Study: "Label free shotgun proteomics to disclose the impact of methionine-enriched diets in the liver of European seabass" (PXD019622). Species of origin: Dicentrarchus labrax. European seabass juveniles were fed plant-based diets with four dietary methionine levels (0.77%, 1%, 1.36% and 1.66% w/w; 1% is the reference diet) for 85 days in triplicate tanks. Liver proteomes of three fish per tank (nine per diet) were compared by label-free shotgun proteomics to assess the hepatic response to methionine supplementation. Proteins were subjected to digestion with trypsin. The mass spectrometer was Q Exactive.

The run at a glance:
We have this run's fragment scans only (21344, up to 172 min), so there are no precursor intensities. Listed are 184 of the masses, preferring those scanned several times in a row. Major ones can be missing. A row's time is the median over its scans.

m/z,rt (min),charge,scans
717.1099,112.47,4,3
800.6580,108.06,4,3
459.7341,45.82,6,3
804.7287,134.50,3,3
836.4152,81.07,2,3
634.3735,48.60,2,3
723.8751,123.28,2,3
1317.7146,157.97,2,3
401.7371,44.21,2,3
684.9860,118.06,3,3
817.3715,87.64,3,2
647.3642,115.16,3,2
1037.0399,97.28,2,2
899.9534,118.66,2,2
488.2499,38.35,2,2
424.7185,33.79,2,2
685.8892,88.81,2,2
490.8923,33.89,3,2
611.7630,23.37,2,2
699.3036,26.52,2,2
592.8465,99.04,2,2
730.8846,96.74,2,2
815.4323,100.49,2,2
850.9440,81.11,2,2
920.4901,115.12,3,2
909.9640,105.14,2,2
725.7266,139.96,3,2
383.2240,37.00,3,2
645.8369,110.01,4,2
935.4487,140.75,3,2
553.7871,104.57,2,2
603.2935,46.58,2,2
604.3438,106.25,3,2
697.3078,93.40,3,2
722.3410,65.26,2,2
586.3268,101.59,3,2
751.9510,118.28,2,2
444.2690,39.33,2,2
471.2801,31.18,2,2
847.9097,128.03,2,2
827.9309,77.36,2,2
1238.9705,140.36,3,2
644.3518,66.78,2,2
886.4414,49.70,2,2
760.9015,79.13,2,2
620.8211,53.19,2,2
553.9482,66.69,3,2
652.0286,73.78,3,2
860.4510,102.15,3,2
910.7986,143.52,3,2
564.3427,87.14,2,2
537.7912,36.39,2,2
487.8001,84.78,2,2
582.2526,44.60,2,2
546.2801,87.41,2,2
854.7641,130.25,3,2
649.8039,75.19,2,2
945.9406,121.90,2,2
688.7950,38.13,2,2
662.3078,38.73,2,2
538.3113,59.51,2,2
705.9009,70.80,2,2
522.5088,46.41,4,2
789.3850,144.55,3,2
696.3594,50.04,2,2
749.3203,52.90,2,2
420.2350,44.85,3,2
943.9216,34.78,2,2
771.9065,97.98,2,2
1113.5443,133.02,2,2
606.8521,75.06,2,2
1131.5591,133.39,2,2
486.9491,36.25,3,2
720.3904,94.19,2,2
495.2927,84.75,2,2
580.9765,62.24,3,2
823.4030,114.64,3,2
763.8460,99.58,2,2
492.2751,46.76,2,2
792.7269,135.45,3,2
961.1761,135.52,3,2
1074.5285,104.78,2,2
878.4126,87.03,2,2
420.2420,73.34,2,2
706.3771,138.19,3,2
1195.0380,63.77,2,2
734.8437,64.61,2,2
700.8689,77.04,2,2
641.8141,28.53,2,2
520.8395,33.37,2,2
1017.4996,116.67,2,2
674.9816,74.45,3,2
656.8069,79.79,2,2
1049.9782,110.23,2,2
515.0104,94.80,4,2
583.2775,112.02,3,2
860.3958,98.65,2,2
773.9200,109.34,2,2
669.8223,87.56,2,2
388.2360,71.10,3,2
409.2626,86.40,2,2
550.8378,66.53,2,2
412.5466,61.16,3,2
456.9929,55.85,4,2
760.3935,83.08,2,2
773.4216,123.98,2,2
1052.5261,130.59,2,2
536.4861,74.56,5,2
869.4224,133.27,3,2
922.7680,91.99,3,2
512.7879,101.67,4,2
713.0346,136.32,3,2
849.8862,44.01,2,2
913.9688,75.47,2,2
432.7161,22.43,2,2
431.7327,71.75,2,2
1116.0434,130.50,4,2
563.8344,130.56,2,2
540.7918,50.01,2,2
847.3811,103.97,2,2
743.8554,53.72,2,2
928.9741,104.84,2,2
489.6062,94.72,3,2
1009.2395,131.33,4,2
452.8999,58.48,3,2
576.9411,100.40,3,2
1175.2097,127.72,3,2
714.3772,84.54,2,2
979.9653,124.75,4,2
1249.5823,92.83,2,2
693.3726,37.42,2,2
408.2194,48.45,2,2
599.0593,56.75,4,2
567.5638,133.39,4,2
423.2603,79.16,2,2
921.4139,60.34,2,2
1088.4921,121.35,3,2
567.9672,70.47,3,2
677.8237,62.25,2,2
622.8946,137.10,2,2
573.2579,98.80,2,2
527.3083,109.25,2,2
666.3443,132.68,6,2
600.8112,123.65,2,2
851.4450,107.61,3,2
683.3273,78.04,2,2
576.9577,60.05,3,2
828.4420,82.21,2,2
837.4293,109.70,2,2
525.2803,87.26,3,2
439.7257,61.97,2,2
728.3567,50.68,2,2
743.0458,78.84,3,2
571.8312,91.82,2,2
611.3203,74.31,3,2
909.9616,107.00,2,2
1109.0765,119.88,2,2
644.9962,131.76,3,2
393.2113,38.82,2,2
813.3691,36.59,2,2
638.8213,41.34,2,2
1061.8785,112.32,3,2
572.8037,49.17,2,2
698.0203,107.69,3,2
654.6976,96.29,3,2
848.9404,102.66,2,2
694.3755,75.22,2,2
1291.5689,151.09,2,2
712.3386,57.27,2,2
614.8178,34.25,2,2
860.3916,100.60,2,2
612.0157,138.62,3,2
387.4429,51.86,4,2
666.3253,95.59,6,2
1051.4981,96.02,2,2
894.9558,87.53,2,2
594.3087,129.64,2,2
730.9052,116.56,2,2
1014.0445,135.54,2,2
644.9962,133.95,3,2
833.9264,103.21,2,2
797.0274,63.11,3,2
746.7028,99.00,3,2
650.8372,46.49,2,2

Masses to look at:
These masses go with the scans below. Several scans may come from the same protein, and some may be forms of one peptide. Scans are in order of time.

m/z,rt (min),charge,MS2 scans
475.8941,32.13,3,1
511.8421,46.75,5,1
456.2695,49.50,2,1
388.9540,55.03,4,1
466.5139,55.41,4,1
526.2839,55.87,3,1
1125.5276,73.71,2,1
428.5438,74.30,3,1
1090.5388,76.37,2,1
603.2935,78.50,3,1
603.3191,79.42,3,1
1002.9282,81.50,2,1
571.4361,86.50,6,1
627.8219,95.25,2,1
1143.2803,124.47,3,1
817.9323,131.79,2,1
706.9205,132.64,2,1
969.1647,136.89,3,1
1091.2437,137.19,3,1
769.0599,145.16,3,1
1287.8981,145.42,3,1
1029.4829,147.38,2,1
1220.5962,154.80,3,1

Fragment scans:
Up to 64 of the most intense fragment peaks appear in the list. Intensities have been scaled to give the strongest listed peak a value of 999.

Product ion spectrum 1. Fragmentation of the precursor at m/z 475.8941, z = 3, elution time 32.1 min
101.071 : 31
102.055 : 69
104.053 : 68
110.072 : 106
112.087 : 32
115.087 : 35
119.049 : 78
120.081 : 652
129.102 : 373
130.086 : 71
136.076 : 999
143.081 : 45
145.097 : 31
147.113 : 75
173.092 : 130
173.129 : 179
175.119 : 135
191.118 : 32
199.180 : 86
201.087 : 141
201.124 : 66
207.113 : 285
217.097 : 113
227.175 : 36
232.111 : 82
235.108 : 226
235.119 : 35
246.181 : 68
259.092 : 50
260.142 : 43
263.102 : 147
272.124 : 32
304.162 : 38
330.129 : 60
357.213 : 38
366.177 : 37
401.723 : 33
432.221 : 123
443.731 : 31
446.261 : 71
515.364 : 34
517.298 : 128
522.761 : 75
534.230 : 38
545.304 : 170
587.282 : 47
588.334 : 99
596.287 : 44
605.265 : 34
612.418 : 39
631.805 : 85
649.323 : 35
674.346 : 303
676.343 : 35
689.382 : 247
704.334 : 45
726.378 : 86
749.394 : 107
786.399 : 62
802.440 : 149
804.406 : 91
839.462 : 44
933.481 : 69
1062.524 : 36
Shortlist:
1. YAEEMKEIQER, probability 0.99
Protein: Purine-rich element binding protein Bb (purbb, A0A8P4K3N0)
Peak assignments: 101.071 imm Q, 102.055 imm E, 104.053 imm M, 112.087 imm R-NH3, 136.076 imm Y, 173.092 internal AE-CO, 175.119 y1, 201.087 internal AE, 207.113 a2, 217.097 b2-H2O, 235.108 b2, 259.092 internal EE, 260.142 internal MK, 304.162 y2, 330.129 internal AEE, 401.723 y6++, 432.221 y3, 522.761 y8-H2O++, 545.304 y4, 587.282 y9-H2O++, 596.287 y9++, 631.805 y10++, 674.346 y5, 802.440 y6, 933.481 y7, 1062.524 y8
Probably mixed in: FDTAAAEVK/2 at m/z 476.24, with 147.113 y1, 246.181 y2, 263.102 b2, 446.261 y4, 517.298 y5, 588.334 y6, 689.382 y7, 804.406 y8

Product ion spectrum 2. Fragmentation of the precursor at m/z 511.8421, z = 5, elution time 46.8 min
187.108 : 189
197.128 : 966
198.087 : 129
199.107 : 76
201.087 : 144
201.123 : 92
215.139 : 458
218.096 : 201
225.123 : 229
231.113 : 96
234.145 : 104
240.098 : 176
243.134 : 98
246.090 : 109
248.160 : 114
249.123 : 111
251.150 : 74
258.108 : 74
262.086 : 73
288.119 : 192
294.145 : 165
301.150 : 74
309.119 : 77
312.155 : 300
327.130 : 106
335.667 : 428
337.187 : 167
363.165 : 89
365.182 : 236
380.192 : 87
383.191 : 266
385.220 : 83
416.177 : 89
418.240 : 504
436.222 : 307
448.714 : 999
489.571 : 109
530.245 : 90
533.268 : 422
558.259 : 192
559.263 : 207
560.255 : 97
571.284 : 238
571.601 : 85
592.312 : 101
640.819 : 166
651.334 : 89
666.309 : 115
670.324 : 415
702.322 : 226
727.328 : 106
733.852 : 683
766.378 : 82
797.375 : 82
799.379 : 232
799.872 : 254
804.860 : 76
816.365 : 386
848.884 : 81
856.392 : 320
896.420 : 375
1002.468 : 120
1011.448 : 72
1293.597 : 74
Shortlist:
1. EISAEQSVNMGELRDPEHDKDR, probability 0.99
Protein: Cytochrome b-c1 complex subunit Rieske, mitochondrial (A0A8C4HYA7)
Peak assignments: 187.108 internal SV, 201.087 internal AE, 201.123 internal IS, 215.139 a2, 218.096 internal NM-CO, 225.123 b2-H2O, 240.098 internal EQ-H2O, 243.134 b2, 246.090 internal NM, 258.108 internal EQ, 288.119 internal SAE, 301.150 internal SVN, 312.155 b3-H2O, 335.667 y5++, 383.191 b4-H2O, 385.220 internal LRD, 416.177 internal SAEQ, 418.240 y3, 448.714 y7++, 489.571 y12+++, 530.245 b5, 533.268 y4, 640.819 y10++, 670.324 y5, 727.328 b7-H2O, 733.852 y12++, 856.392 y14++, 896.420 y7, 1011.448 y8

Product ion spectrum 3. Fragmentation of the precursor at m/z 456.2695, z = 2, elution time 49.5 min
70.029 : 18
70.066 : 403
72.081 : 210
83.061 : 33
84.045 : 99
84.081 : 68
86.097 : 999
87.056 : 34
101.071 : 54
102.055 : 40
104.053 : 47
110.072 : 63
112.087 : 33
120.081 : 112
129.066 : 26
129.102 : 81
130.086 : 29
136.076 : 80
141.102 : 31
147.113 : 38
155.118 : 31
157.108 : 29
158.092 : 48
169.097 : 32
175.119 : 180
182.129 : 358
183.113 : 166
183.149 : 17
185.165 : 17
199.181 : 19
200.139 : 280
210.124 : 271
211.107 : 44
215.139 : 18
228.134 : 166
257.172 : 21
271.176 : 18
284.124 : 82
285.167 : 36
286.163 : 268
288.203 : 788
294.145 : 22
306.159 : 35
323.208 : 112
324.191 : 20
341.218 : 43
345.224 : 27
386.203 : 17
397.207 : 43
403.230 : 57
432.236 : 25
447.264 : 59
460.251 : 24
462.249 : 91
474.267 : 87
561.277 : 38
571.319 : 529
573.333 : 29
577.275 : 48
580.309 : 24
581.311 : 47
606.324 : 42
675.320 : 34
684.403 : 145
Shortlist:
1. QVLPADLR, probability 0.99
Protein: Aminopeptidase (npepps, A0A8C4HLJ7)
Peak assignments: 70.066 imm P, 72.081 imm V, 84.045 imm Q-NH3, 86.097 imm L/I, 101.071 a1, 112.087 imm R-NH3, 141.102 internal PA-CO, 157.108 y1-H2O, 158.092 y1-NH3, 169.097 internal PA, 175.119 y1, 200.139 a2, 210.124 b2-H2O, 211.107 b2-NH3, 228.134 b2, 271.176 y2-NH3, 284.124 internal PAD, 286.163 y5++, 288.203 y2, 323.208 b3-H2O, 324.191 b3-NH3, 341.218 b3, 386.203 y3-NH3, 397.207 internal LPAD, 403.230 y3, 447.264 prec-H2O++, 474.267 y4, 571.319 y5, 606.324 b6-H2O, 684.403 y6

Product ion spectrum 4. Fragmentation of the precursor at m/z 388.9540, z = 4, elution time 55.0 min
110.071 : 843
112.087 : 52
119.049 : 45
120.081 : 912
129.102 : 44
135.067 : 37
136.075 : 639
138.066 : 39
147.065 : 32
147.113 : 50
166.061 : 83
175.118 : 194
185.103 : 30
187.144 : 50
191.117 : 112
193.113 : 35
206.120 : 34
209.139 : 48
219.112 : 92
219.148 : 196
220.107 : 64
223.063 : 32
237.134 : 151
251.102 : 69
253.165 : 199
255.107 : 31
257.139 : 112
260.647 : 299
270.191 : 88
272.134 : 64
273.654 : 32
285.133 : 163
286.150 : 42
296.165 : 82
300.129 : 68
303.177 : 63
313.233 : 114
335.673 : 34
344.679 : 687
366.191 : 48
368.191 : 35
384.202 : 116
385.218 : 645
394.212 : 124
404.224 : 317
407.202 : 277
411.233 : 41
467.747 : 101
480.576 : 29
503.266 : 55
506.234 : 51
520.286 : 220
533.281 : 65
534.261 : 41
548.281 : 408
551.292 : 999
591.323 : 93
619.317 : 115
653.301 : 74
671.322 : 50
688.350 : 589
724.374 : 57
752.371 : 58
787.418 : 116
Shortlist:
1. IRDYAFVHFTQR, probability 0.90
Protein: APOBEC1 complementation factor (a1cf, A0A8P4FYY2)
Peak assignments: 110.071 imm H, 112.087 imm R-NH3, 120.081 imm F, 136.075 imm Y, 175.118 y1, 191.117 internal AF-CO, 193.113 b3++, 209.139 internal VH-CO, 219.112 internal AF, 237.134 internal VH, 253.165 b2-NH3, 257.139 internal HF-CO, 270.191 b2, 272.134 internal RD, 285.133 internal HF, 286.150 y2-NH3, 303.177 y2, 335.673 y5-H2O++, 344.679 y5++, 368.191 b3-NH3, 384.202 internal FVH, 385.218 b3, 394.212 y6++, 404.224 y3, 467.747 y7++, 480.576 y11+++, 503.266 y8++, 506.234 internal RDYA, 520.286 a4, 533.281 y4-H2O, 534.261 y4-NH3, 548.281 b4, 551.292 y4, 591.323 a5, 619.317 b5, 671.322 y5-NH3, 688.350 y5, 787.418 y6

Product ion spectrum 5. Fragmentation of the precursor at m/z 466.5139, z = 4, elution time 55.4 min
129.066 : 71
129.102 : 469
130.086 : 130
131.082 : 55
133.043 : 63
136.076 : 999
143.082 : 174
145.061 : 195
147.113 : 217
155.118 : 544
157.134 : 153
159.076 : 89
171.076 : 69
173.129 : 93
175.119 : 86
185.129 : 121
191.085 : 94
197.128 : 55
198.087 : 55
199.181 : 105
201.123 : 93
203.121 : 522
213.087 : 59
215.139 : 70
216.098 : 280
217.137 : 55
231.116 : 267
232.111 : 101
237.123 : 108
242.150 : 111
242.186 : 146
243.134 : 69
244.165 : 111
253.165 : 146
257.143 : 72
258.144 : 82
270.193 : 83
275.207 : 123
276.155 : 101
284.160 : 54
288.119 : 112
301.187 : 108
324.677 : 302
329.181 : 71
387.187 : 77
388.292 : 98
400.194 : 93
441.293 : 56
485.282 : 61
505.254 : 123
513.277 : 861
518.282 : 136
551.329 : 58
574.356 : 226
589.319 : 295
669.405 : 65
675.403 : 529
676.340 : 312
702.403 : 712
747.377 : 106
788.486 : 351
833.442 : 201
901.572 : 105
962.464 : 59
Shortlist:
1. IRQDYASGALLTGELKK, probability 0.99
Protein: Tryptophan--tRNA ligase, cytoplasmic (wars1, A0A8C4DBT9)
Peak assignments: 129.102 y1-H2O, 130.086 y1-NH3, 136.076 imm Y, 147.113 y1, 198.087 internal ASG-H2O, 216.098 internal ASG, 242.150 internal GAL, 253.165 b2-NH3, 257.143 b4++, 270.193 b2, 275.207 y2, 288.119 internal TGE, 329.181 internal SGAL, 388.292 y3, 400.194 internal RQD, 485.282 a4, 513.277 b4, 574.356 y5, 675.403 y6, 676.340 b5, 747.377 b6, 788.486 y7, 901.572 y8, 962.464 b9

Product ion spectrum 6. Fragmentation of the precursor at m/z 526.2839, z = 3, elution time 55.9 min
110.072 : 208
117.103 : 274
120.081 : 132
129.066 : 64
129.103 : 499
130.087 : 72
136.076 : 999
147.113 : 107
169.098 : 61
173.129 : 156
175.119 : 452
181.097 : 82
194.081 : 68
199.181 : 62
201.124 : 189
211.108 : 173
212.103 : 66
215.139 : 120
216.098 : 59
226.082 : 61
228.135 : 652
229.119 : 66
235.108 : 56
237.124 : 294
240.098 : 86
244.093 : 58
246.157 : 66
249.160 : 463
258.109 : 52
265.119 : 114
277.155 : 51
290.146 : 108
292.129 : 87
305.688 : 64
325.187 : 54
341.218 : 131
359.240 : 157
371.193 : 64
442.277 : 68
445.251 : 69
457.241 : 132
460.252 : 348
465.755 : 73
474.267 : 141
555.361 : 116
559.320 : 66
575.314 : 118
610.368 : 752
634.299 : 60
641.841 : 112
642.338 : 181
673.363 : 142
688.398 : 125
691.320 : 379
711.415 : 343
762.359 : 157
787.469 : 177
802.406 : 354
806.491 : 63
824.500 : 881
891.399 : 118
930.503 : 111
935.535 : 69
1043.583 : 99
Shortlist:
1. LYQELKENVGLDR, probability 0.99
Protein: Cytochrome P450 1A1 (cyp1a1, P79716)
Peak assignments: 136.076 imm Y, 175.119 y1, 249.160 a2, 277.155 b2, 290.146 y2, 371.193 internal QEL, 457.241 y8-NH3++, 460.252 y4, 465.755 y8++, 559.320 y5, 641.841 y11-H2O++, 642.338 y11-NH3++, 673.363 y6, 802.406 y7, 930.503 y8, 1043.583 y9
Probably mixed in: LSGAQINEAGC[Carbamidomethyl]DLAR/3 at m/z 525.59, with 201.124 b2, 246.157 y2, 359.240 y3, 474.267 y4, 634.299 y5, 691.320 y6, 762.359 y7, 891.399 y8

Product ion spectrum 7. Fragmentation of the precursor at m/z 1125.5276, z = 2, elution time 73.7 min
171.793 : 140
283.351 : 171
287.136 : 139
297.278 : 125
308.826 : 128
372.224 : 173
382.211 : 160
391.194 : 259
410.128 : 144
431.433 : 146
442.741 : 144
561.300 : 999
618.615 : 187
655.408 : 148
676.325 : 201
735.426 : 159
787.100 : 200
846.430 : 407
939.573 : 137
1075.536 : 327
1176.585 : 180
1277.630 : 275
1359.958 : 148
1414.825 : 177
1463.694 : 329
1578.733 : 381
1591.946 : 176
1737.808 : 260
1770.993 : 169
Shortlist:
1. GTAGLNGTDGETTTQGLDGLSER, probability 0.90
Protein: Fructose-bisphosphate aldolase (aldob, A0A8C4EGH7)
Peak assignments: 287.136 b4, 382.211 b5-H2O, 391.194 y3, 561.300 y5, 676.325 y6, 846.430 y8, 1075.536 y10, 1176.585 y11, 1277.630 y12, 1463.694 y14, 1578.733 y15

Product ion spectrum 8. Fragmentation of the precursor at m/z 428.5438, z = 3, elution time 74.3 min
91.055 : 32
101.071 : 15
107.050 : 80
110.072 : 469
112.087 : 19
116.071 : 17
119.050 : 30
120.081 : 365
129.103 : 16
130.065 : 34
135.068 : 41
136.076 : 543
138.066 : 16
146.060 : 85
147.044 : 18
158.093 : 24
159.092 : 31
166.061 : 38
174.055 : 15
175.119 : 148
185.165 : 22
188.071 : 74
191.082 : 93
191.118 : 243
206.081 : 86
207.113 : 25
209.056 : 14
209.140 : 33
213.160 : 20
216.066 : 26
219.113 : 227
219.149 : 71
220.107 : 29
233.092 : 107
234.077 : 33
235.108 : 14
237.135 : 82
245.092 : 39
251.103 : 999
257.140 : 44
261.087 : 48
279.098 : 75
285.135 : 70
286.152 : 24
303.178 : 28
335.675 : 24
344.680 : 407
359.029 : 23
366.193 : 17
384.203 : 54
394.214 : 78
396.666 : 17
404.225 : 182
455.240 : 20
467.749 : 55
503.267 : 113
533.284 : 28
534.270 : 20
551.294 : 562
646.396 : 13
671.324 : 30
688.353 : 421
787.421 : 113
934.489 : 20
Against scan 4, the neutral mass is about 269.18 Da lighter. Shared peaks include scan 4's y3, y4, y5, y5++, y6, y6++, y7++ and y8++. Shifted by that mass: scan 4's b4 to 279.098 (b2 here).
Shortlist:
1. DYAFVHFTQR, probability 0.99
Protein: APOBEC1 complementation factor (a1cf, A0A8P4FYY2)
Peak assignments: 101.071 imm Q, 110.072 imm H, 112.087 imm R-NH3, 120.081 imm F, 136.076 imm Y, 158.093 y1-NH3, 175.119 y1, 191.118 internal AF-CO, 207.113 internal YA-CO, 209.140 internal VH-CO, 219.113 internal AF, 235.108 internal YA, 237.135 internal VH, 251.103 a2, 257.140 internal HF-CO, 261.087 b2-H2O, 279.098 b2, 285.135 internal HF, 286.152 y2-NH3, 303.178 y2, 335.675 y5-H2O++, 344.680 y5++, 384.203 internal FVH, 394.214 y6++, 404.225 y3, 455.240 internal AFVH, 467.749 y7++, 503.267 y8++, 533.284 y4-H2O, 534.270 y4-NH3, 551.294 y4, 671.324 y5-NH3, 688.353 y5, 787.421 y6, 934.489 y7

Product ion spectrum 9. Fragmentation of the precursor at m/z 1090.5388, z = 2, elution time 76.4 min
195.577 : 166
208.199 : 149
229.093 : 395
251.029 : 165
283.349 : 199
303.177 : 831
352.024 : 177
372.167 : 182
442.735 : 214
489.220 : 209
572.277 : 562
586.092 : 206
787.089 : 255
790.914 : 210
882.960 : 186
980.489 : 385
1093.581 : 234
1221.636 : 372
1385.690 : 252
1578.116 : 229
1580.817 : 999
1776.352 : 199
Shortlist:
1. NNWGQPVYQLHSAIGPDQR, probability 0.90
Protein: APOBEC1 complementation factor (a1cf, A0A8P4FYY2)
Peak assignments: 229.093 b2, 303.177 y2, 372.167 internal WGQ, 572.277 y5, 790.914 y14++, 980.489 y9, 1093.581 y10, 1221.636 y11, 1580.817 y14

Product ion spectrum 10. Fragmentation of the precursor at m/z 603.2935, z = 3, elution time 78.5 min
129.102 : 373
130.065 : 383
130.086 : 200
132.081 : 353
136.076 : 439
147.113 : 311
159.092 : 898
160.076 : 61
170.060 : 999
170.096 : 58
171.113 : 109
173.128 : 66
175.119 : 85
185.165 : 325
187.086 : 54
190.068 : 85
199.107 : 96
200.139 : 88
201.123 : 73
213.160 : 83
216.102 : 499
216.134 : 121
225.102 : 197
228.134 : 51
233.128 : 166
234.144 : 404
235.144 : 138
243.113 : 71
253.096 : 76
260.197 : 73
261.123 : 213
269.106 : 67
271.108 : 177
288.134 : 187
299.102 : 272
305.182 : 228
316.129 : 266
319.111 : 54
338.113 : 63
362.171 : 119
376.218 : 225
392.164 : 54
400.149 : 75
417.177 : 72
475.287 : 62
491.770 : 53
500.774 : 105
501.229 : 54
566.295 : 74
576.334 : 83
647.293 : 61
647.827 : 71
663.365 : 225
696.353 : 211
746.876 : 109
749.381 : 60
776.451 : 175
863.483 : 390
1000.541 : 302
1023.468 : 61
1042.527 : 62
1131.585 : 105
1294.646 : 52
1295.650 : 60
Shortlist:
1. WETPYMHSLSTVAASK, probability 0.99
Protein: Guanidinoacetate N-methyltransferase (gamt, A0A8C4I4X9)
Peak assignments: 129.102 y1-H2O, 130.086 y1-NH3, 136.076 imm Y, 147.113 y1, 159.092 imm W, 171.113 internal VA, 173.128 internal SL-CO, 199.107 internal TP, 201.123 internal SL, 216.134 y2-H2O, 233.128 internal PY-CO, 234.144 y2, 261.123 internal PY, 269.106 internal MH, 288.134 a2, 305.182 y3, 316.129 b2, 362.171 internal TPY, 376.218 y4, 392.164 internal PYM, 417.177 b3, 475.287 y5, 491.770 y10-H2O++, 500.774 y10++, 566.295 y11++, 576.334 y6, 647.827 y12++, 663.365 y7, 696.353 y13++, 746.876 y14++, 776.451 y8, 863.483 y9, 1000.541 y10, 1131.585 y11, 1294.646 y12, 1295.650 y12 iso1

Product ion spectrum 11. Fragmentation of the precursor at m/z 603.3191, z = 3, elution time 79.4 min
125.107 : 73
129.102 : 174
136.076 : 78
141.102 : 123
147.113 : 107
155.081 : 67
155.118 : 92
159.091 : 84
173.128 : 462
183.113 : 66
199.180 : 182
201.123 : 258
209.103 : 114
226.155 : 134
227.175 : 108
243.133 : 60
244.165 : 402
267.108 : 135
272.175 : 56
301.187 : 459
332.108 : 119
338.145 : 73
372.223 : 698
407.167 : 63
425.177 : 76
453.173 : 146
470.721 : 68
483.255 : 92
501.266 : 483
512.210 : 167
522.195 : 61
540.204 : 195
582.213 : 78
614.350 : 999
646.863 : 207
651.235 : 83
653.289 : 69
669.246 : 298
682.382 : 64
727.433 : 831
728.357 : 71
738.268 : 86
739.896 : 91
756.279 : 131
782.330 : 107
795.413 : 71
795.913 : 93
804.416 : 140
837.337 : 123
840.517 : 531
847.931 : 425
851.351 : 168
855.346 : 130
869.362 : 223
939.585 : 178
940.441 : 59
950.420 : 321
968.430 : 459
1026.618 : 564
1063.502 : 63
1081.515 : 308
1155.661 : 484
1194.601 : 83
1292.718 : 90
Shortlist:
1. LSEDAHESVLLLEAGPK, probability 0.99
Protein: Choline dehydrogenase (chdh, A0A8P4KQV1)
Peak assignments: 129.102 y1-H2O, 147.113 y1, 155.081 internal GP, 173.128 a2, 183.113 b2-H2O, 199.180 internal LL-CO, 201.123 b2, 209.103 internal AH, 226.155 y2-H2O, 227.175 internal LL, 243.133 internal LE, 244.165 y2, 267.108 internal HE, 301.187 y3, 332.108 internal SED, 338.145 internal AHE, 372.223 y4, 425.177 internal AHES, 453.173 internal EDAH, 483.255 y5-H2O, 501.266 y5, 614.350 y6, 646.863 y12++, 653.289 b6, 682.382 y13++, 727.433 y7, 739.896 y14++, 782.330 b7, 795.413 y15-H2O++, 795.913 y15-H2O++ iso1, 804.416 y15++, 840.517 y8, 847.931 y16++, 851.351 b8-H2O, 869.362 b8, 939.585 y9, 940.441 a9, 950.420 b9-H2O, 968.430 b9, 1026.618 y10, 1063.502 b10-H2O, 1081.515 b10, 1155.661 y11, 1194.601 b11, 1292.718 y12

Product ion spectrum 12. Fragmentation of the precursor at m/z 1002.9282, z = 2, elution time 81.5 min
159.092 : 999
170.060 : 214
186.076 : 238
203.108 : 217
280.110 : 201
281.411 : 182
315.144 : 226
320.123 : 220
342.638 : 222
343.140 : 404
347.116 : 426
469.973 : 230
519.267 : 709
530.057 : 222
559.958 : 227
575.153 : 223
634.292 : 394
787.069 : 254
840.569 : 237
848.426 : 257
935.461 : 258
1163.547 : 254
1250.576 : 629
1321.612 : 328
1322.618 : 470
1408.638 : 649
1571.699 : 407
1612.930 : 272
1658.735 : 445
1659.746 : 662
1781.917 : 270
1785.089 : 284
Shortlist:
1. WC[Carbamidomethyl]SYSASNNSTIDSAWR, probability 0.99
Protein: E3 ubiquitin-protein ligase HUWE1 (huwe1, A0A8C4I1S7)
Peak assignments: 159.092 imm W, 347.116 b2, 519.267 y4, 634.292 y5, 848.426 y7, 935.461 y8, 1163.547 y10, 1250.576 y11, 1321.612 y12, 1322.618 y12 iso1, 1408.638 y13, 1571.699 y14, 1658.735 y15, 1659.746 y15 iso1

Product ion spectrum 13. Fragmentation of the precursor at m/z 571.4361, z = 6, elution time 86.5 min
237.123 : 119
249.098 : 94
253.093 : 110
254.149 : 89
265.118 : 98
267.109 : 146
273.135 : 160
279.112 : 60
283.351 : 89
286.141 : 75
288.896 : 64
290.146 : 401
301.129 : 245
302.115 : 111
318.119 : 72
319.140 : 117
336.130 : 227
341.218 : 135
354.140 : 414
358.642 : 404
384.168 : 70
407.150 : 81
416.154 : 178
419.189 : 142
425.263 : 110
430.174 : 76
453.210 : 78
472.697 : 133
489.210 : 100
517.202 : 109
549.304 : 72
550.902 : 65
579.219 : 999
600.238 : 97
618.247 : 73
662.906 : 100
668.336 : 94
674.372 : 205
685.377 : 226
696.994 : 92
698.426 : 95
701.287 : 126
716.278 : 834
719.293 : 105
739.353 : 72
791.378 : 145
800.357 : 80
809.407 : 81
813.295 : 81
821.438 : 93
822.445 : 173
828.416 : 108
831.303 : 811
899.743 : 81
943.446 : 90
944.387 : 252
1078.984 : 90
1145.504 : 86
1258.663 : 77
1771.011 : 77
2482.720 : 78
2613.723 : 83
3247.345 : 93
Shortlist:
1. IVSEHYTTYDKDNIRDITDSLIDHC[Carbamidomethyl]EDR, probability 0.60
2. anything else, probability 0.40
Protein: Cytochrome P450 1A1 (cyp1a1, P79716), if the peptide is right
Peak assignments: 237.123 internal YT-CO, 249.098 internal EH-H2O, 253.093 internal DH, 265.118 internal YT, 267.109 internal EH, 273.135 internal HY-CO, 290.146 y2, 301.129 internal HY, 336.130 internal SEH-H2O, 354.140 internal SEH, 358.642 y5++, 407.150 y6-H2O++, 416.154 y6++, 419.189 y3, 430.174 internal EHY, 453.210 internal VSEH, 472.697 y7++, 517.202 internal SEHY, 579.219 y4, 716.278 y5, 813.295 y6-H2O, 831.303 y6, 944.387 y7

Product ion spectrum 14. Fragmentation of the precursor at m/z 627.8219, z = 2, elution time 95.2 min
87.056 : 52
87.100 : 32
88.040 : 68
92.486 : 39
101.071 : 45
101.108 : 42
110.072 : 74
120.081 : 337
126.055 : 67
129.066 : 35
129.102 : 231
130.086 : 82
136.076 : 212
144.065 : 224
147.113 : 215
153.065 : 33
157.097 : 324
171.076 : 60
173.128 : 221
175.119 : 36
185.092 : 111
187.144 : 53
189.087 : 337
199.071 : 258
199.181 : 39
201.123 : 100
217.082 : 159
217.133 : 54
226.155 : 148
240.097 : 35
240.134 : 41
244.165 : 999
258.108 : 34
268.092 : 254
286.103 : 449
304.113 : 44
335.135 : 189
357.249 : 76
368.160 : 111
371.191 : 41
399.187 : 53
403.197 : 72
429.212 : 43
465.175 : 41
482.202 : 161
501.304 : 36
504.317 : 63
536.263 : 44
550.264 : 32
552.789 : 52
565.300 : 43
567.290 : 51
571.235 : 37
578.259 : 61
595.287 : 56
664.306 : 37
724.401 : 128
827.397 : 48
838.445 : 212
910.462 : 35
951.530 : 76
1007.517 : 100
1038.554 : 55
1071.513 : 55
Shortlist:
1. DTSLNGYFIPK, probability 0.99
Protein: Cytochrome P450 1A1 (cyp1a1, P79716)
Peak assignments: 87.056 imm N, 88.040 a1, 101.108 imm K, 120.081 imm F, 129.102 y1-H2O, 130.086 y1-NH3, 136.076 imm Y, 147.113 y1, 173.128 internal SL-CO, 189.087 a2, 199.071 b2-H2O, 201.123 internal SL, 217.082 b2, 226.155 y2-H2O, 244.165 y2, 286.103 b3-H2O, 304.113 b3, 335.135 internal NGY, 357.249 y3, 368.160 internal GYF, 399.187 b4-H2O, 482.202 internal NGYF, 504.317 y4, 571.235 b6-NH3, 724.401 y6, 838.445 y7, 951.530 y8, 1038.554 y9

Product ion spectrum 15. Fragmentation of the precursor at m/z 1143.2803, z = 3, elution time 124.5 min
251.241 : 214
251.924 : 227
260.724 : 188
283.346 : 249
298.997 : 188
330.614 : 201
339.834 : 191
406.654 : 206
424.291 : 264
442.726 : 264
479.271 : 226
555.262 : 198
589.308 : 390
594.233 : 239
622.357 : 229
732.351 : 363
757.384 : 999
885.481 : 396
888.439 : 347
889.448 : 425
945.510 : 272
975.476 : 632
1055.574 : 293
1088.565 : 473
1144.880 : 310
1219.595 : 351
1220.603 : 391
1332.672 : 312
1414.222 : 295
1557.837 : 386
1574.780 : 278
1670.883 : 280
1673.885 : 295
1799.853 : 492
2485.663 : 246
Shortlist:
1. RVFADKEVILSGGAINSPQLLMLSGVGNADDLK, probability 0.90
Protein: Choline dehydrogenase (chdh, A0A8P4KQV1)
Peak assignments: 589.308 b5, 732.351 y7, 888.439 y9, 945.510 b8, 975.476 y10, 1088.565 y11, 1219.595 y12, 1220.603 y12 iso1, 1332.672 y13, 1670.883 y16

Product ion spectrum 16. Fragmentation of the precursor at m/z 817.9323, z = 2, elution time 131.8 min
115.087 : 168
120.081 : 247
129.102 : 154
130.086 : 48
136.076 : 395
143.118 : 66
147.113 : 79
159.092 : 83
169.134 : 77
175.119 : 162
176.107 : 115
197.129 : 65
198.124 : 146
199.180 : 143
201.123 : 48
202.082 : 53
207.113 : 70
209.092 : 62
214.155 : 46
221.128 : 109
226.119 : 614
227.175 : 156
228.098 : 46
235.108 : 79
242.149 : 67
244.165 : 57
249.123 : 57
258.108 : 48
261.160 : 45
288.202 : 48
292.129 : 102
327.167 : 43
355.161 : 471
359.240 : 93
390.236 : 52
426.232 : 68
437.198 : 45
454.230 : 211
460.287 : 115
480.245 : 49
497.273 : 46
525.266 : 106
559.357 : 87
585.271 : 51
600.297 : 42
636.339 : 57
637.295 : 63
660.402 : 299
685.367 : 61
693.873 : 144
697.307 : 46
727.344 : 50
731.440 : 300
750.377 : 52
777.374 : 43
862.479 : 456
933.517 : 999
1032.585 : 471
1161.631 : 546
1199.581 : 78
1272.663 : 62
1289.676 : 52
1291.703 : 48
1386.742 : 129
Shortlist:
1. FTPQEVAMATVTALR, probability 0.99
Protein: Fructose-bisphosphate aldolase (aldob, A0A8C4EGH7)
Peak assignments: 120.081 imm F, 175.119 y1, 198.124 internal PQ-CO, 201.123 internal TV, 221.128 a2, 226.119 internal PQ, 249.123 b2, 258.108 internal QE, 288.202 y2, 327.167 internal TPQ, 355.161 internal PQE, 359.240 y3, 454.230 internal PQEV, 460.287 y4, 525.266 internal PQEVA, 559.357 y5, 585.271 b5-H2O, 636.339 y12-H2O++, 660.402 y6, 685.367 y13-NH3++, 693.873 y13++, 731.440 y7, 862.479 y8, 933.517 y9, 1032.585 y10, 1161.631 y11, 1272.663 y12-NH3, 1289.676 y12, 1386.742 y13

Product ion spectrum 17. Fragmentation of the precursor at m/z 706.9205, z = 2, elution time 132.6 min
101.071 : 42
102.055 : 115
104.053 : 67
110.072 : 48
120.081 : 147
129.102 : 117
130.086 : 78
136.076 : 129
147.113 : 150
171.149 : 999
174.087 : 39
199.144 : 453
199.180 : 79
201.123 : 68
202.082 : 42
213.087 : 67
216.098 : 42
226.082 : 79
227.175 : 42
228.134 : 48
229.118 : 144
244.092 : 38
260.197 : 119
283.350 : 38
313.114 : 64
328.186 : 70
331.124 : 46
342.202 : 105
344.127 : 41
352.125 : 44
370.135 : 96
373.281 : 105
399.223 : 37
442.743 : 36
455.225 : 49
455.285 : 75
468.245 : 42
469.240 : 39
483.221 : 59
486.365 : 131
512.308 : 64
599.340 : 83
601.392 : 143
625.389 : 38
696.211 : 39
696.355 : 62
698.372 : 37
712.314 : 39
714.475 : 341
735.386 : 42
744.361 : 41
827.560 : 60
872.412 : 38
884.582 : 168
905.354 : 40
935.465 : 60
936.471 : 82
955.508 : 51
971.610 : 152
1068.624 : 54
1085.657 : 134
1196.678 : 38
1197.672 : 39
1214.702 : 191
Shortlist:
1. VVENSGILDLLIK, probability 0.99
Protein: E3 ubiquitin-protein ligase HUWE1 (huwe1, A0A8C4I1S7)
Peak assignments: 102.055 imm E, 129.102 y1-H2O, 130.086 y1-NH3, 147.113 y1, 171.149 a2, 174.087 internal NS-CO, 199.144 b2, 199.180 internal IL-CO, 201.123 internal VE-CO, 202.082 internal NS, 216.098 internal EN-CO, 226.082 internal EN-H2O, 227.175 internal IL, 229.118 internal VE, 244.092 internal EN, 260.197 y2, 313.114 internal ENS-H2O, 328.186 b3, 331.124 internal ENS, 342.202 internal ILD, 373.281 y3, 399.223 internal GILD, 455.285 internal ILDL, 486.365 y4, 599.340 y11-NH3++, 601.392 y5, 714.475 y6, 827.560 y7, 884.582 y8, 971.610 y9, 1068.624 y10-NH3, 1085.657 y10, 1196.678 y11-H2O, 1197.672 y11-NH3, 1214.702 y11

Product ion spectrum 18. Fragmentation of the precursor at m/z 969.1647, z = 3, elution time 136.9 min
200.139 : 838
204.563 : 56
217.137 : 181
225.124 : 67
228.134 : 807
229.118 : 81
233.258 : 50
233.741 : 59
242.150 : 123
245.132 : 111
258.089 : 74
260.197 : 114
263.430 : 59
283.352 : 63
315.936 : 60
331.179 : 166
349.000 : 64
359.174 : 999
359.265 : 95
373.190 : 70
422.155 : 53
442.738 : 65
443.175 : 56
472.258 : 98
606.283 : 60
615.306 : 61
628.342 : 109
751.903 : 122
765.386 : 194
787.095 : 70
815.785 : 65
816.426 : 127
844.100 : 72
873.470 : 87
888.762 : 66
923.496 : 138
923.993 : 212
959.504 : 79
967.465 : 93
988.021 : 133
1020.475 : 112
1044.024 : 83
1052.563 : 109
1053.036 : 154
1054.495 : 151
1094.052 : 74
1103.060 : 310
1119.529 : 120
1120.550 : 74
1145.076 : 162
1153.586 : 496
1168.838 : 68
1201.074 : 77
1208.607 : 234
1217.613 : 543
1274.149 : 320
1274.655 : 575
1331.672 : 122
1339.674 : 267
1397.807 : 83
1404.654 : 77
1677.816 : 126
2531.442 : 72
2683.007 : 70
Shortlist:
1. NLMLQTTEETIEKEFNSLRPGAVER, probability 0.90
Protein: APOBEC1 complementation factor (a1cf, A0A8P4FYY2)
Peak assignments: 200.139 a2, 217.137 internal LM-CO, 228.134 b2, 229.118 internal VE, 242.150 internal LQ, 245.132 internal LM, 331.179 a3, 359.174 b3, 373.190 internal MLQ, 472.258 b4, 628.342 y6, 751.903 y13++, 816.426 y14++, 923.496 y16++, 923.993 y16++ iso1, 988.021 y17++, 1044.024 y18-NH3++, 1094.052 y19-H2O++, 1103.060 y19++, 1145.076 y20-NH3++, 1153.586 y20++, 1208.607 y21-H2O++, 1217.613 y21++, 1274.149 y22++, 1274.655 y22++ iso1, 1339.674 y23++

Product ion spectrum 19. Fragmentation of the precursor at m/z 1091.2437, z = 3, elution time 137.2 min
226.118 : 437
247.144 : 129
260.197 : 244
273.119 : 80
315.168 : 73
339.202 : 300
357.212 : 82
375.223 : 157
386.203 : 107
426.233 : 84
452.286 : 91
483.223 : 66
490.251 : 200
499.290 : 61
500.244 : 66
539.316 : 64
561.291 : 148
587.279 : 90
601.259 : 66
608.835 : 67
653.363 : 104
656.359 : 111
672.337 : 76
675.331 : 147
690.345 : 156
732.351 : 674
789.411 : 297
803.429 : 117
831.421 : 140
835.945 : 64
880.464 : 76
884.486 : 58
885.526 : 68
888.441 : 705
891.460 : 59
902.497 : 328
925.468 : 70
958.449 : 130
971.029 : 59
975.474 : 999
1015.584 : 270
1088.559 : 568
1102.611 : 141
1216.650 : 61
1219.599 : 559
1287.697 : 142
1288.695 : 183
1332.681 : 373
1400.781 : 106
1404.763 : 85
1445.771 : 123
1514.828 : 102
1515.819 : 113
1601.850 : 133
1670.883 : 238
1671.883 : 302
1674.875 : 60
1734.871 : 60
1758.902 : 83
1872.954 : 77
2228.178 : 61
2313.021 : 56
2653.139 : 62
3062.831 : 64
Relative to scan 15, this peptide measures about 156.11 Da lighter. The peaks in common include scan 15's y7, y9, y10, y11, y12, y13 and y16. Shifted by that mass: that scan's b8 to 789.411 (b7 here).
Shortlist:
1. VFADKEVILSGGAINSPQLLMLSGVGNADDLK, probability 0.99
Protein: Choline dehydrogenase (chdh, A0A8P4KQV1)
Peak assignments: 226.118 internal PQ, 247.144 b2, 260.197 y2, 273.119 internal SGGA, 315.168 internal ADK, 339.202 internal PQL, 357.212 y3-H2O, 375.223 y3, 386.203 b7-H2O++, 426.233 internal SPQL, 452.286 internal PQLL, 490.251 y4, 499.290 b9-H2O++, 561.291 y5, 608.835 b12++, 672.337 b6-H2O, 675.331 y6, 690.345 b6, 732.351 y7, 789.411 b7, 831.421 y8, 835.945 y16++, 884.486 b8-H2O, 888.441 y9, 902.497 b8, 958.449 y10-NH3, 975.474 y10, 1015.584 b9, 1088.559 y11, 1102.611 b10, 1216.650 b12, 1219.599 y12, 1287.697 b13, 1288.695 b13 iso1, 1332.681 y13, 1400.781 b14, 1445.771 y14, 1514.828 b15, 1515.819 b15 iso1, 1601.850 b16, 1670.883 y16, 1671.883 y16 iso1

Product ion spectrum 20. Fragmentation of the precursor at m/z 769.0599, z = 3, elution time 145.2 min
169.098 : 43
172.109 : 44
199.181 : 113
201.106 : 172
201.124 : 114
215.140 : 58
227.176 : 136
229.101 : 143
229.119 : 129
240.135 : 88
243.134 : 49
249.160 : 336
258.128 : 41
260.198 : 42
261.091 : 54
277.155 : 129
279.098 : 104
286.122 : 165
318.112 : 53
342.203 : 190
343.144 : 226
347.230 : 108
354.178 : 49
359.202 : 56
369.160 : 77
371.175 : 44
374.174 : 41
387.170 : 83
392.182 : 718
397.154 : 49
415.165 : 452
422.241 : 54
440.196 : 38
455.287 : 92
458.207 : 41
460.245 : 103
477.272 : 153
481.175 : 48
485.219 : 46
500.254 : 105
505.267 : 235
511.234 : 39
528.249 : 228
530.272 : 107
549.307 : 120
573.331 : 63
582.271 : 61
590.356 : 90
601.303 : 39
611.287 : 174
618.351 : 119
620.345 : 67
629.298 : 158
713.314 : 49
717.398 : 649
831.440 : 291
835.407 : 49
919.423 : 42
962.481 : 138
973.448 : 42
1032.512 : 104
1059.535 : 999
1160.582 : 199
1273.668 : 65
Shortlist:
1. LYDLLPGMELTPMNPAAMSLK, probability 0.99
Protein: APOBEC1 complementation factor (a1cf, A0A8P4FYY2)
Peak assignments: 169.098 internal PA, 199.181 internal LL-CO, 201.106 internal PM-CO, 201.124 internal SL, 215.140 internal LT, 227.176 internal LL, 229.101 internal PM, 229.119 internal DL, 240.135 internal PAA, 243.134 internal EL, 249.160 a2, 260.198 y2, 261.091 internal ME, 277.155 b2, 279.098 internal YD, 286.122 internal PGM, 318.112 internal GME, 342.203 internal DLL, 343.144 internal PMN, 347.230 y3, 354.178 internal NPAA, 359.202 y7++, 371.175 internal PAAM, 374.174 b3-H2O, 392.182 b3, 415.165 internal PGME, 440.196 internal PMNP, 458.207 internal PAAMS, 477.272 a4, 505.267 b4, 511.234 internal PMNPA, 528.249 internal PGMEL, 530.272 y10++, 549.307 y5, 582.271 internal PMNPAA, 590.356 a5, 618.351 b5, 620.345 y6, 629.298 internal PGMELT, 717.398 y7, 831.440 y8, 835.407 y16-H2O++, 962.481 y9, 1032.512 b9, 1059.535 y10, 1160.582 y11, 1273.668 y12

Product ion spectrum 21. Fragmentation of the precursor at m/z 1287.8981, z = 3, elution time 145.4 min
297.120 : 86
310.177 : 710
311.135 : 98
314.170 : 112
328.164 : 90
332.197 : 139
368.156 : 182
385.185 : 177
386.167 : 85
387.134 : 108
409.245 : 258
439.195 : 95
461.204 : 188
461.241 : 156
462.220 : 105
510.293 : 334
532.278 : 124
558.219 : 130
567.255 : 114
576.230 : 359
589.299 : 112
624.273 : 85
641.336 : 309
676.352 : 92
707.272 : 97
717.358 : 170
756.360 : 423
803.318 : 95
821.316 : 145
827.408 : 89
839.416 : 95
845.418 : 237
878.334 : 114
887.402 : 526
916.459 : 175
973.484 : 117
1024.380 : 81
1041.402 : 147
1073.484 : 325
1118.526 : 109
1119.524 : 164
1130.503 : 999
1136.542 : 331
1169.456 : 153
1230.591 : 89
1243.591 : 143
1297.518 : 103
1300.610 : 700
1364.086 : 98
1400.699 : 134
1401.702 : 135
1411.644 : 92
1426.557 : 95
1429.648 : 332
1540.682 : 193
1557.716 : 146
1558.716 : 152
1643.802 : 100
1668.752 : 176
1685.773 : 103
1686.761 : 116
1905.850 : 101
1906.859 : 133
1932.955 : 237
Shortlist:
1. AFIEAGQQAGYPFTDDMNGYQQEGLGWMDMTVYK, probability 0.99
Protein: Choline dehydrogenase (chdh, A0A8P4KQV1)
Peak assignments: 310.177 y2, 314.170 internal IEA, 328.164 internal QQA, 332.197 b3, 368.156 internal QQE-H2O, 385.185 internal AGQQ, 386.167 internal QQE, 409.245 y3, 461.204 internal PFTD, 461.241 b4, 510.293 y4, 532.278 b5, 576.230 internal PFTDD, 589.299 b6, 641.336 y5, 707.272 internal PFTDDM, 717.358 b7, 756.360 y6, 827.408 b8-H2O, 845.418 b8, 887.402 y7, 916.459 b9, 973.484 b10, 1073.484 y8, 1118.526 b11-H2O, 1130.503 y9, 1136.542 b11, 1243.591 y10, 1300.610 y11, 1411.644 y12-H2O, 1429.648 y12, 1540.682 y13-NH3, 1557.716 y13, 1558.716 y13 iso1, 1668.752 y14-NH3, 1685.773 y14, 1905.850 y16, 1906.859 y16 iso1

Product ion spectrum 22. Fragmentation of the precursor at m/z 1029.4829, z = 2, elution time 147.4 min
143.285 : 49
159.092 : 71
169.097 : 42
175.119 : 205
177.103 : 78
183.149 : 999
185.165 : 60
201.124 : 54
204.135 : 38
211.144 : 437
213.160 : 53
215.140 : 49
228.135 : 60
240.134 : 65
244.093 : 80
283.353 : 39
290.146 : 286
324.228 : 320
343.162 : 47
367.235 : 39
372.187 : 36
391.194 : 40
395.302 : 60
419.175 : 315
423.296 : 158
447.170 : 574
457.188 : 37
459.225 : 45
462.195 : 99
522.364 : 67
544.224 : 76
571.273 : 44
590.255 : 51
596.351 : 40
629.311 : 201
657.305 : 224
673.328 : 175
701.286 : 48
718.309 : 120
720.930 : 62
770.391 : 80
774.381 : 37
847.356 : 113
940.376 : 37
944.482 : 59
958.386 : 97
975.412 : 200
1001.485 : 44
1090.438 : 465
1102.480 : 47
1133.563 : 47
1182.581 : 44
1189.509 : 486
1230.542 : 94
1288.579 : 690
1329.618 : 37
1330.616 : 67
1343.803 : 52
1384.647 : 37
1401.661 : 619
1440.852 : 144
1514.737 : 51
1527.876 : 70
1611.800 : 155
Shortlist:
1. [Gln->pyro-Glu]-QMGFPIIVVDQEQQGDDR, probability 0.99
Protein: Aminopeptidase (npepps, A0A8C4HLJ7)
Peak assignments: 175.119 y1, 183.149 internal PI-CO, 185.165 internal IV-CO, 211.144 internal PI, 213.160 internal IV, 244.093 internal DQ, 290.146 y2, 324.228 internal PII, 343.162 internal VDQ, 419.175 a4, 423.296 internal PIIV, 447.170 b4, 462.195 y4, 522.364 internal PIIVV, 544.224 b5, 590.255 y5, 629.311 a6, 657.305 b6, 701.286 y6-NH3, 718.309 y6, 770.391 b7, 847.356 y7, 958.386 y8-NH3, 975.412 y8, 1090.438 y9, 1189.509 y10, 1288.579 y11, 1384.647 y12-NH3, 1401.661 y12, 1514.737 y13, 1611.800 y14

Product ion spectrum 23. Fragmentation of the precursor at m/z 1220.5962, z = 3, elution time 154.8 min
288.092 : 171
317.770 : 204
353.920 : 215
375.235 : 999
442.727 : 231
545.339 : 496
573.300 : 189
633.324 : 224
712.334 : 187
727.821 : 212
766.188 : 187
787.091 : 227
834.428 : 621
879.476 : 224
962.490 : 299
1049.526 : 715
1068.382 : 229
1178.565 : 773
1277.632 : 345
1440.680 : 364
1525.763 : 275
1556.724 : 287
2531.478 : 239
Shortlist:
1. FATTPIMSTYLVAFVIGEYDYVESQSSDGITVR, probability 0.90
Protein: Aminopeptidase (npepps, A0A8C4HLJ7)
Peak assignments: 375.235 y3, 545.339 y5, 712.334 y13-NH3++, 834.428 y8, 962.490 y9, 1049.526 y10, 1178.565 y11, 1277.632 y12, 1440.680 y13, 1525.763 b14-H2O

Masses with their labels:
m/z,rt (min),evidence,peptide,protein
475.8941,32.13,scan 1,YAEEMKEIQER,purbb
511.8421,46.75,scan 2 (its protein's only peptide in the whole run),EISAEQSVNMGELRDPEHDKDR,"Cytochrome b-c1 complex subunit Rieske, mitochondrial (A0A8C4HYA7) (rests on one peptide)"
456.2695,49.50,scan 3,QVLPADLR,npepps
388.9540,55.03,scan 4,IRDYAFVHFTQR,a1cf
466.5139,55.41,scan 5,IRQDYASGALLTGELKK,wars1
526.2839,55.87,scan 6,LYQELKENVGLDR,cyp1a1
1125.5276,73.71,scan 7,GTAGLNGTDGETTTQGLDGLSER,aldob
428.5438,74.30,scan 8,DYAFVHFTQR,a1cf
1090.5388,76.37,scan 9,NNWGQPVYQLHSAIGPDQR,a1cf
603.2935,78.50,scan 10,WETPYMHSLSTVAASK,gamt
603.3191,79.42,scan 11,LSEDAHESVLLLEAGPK,chdh
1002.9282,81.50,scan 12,WC[Carbamidomethyl]SYSASNNSTIDSAWR,huwe1
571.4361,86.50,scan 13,IVSEHYTTYDKDNIRDITDSLIDHC[Carbamidomethyl]EDR (uncertain),"cyp1a1, if the peptide is right"
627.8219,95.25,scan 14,DTSLNGYFIPK,cyp1a1
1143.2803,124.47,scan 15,RVFADKEVILSGGAINSPQLLMLSGVGNADDLK,chdh
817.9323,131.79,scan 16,FTPQEVAMATVTALR,aldob
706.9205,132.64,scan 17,VVENSGILDLLIK,huwe1
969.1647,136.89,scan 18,NLMLQTTEETIEKEFNSLRPGAVER,a1cf
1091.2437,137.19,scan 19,VFADKEVILSGGAINSPQLLMLSGVGNADDLK,chdh
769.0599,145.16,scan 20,LYDLLPGMELTPMNPAAMSLK,a1cf
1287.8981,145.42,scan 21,AFIEAGQQAGYPFTDDMNGYQQEGLGWMDMTVYK,chdh
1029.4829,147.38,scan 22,[Gln->pyro-Glu]-QMGFPIIVVDQEQQGDDR,npepps
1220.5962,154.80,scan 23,FATTPIMSTYLVAFVIGEYDYVESQSSDGITVR,npepps

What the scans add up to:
- Scans 3, 22 and 23: 3 peptides of Aminopeptidase (npepps, A0A8C4HLJ7). These scans cover residues 237-269, 502-519 and 739-746 of its 919 residues.
- Scans 4, 8, 9, 18 and 20: 5 peptides of APOBEC1 complementation factor (a1cf, A0A8P4FYY2). These scans cover residues 238-262, 266-277, 437-457 and 475-493 of its 565 residues.
- Scans 6 and 14: 2 peptides of Cytochrome P450 1A1 (cyp1a1, P79716). These scans cover residues 349-361 and 399-409 of its 520 residues. Scan 13 may belong here too.
- Scans 7 and 16: 2 peptides of Fructose-bisphosphate aldolase (aldob, A0A8C4EGH7). These scans cover residues 160-182 and 292-306 of its 412 residues.
- Scans 11, 15, 19 and 21: 4 peptides of Choline dehydrogenase (chdh, A0A8P4KQV1). These scans cover residues 89-105, 231-264 and 315-347 of its 624 residues.
- Scans 12 and 17: 2 peptides of E3 ubiquitin-protein ligase HUWE1 (huwe1, A0A8C4I1S7). These scans cover residues 1622-1634 and 1702-1718 of its 4576 residues.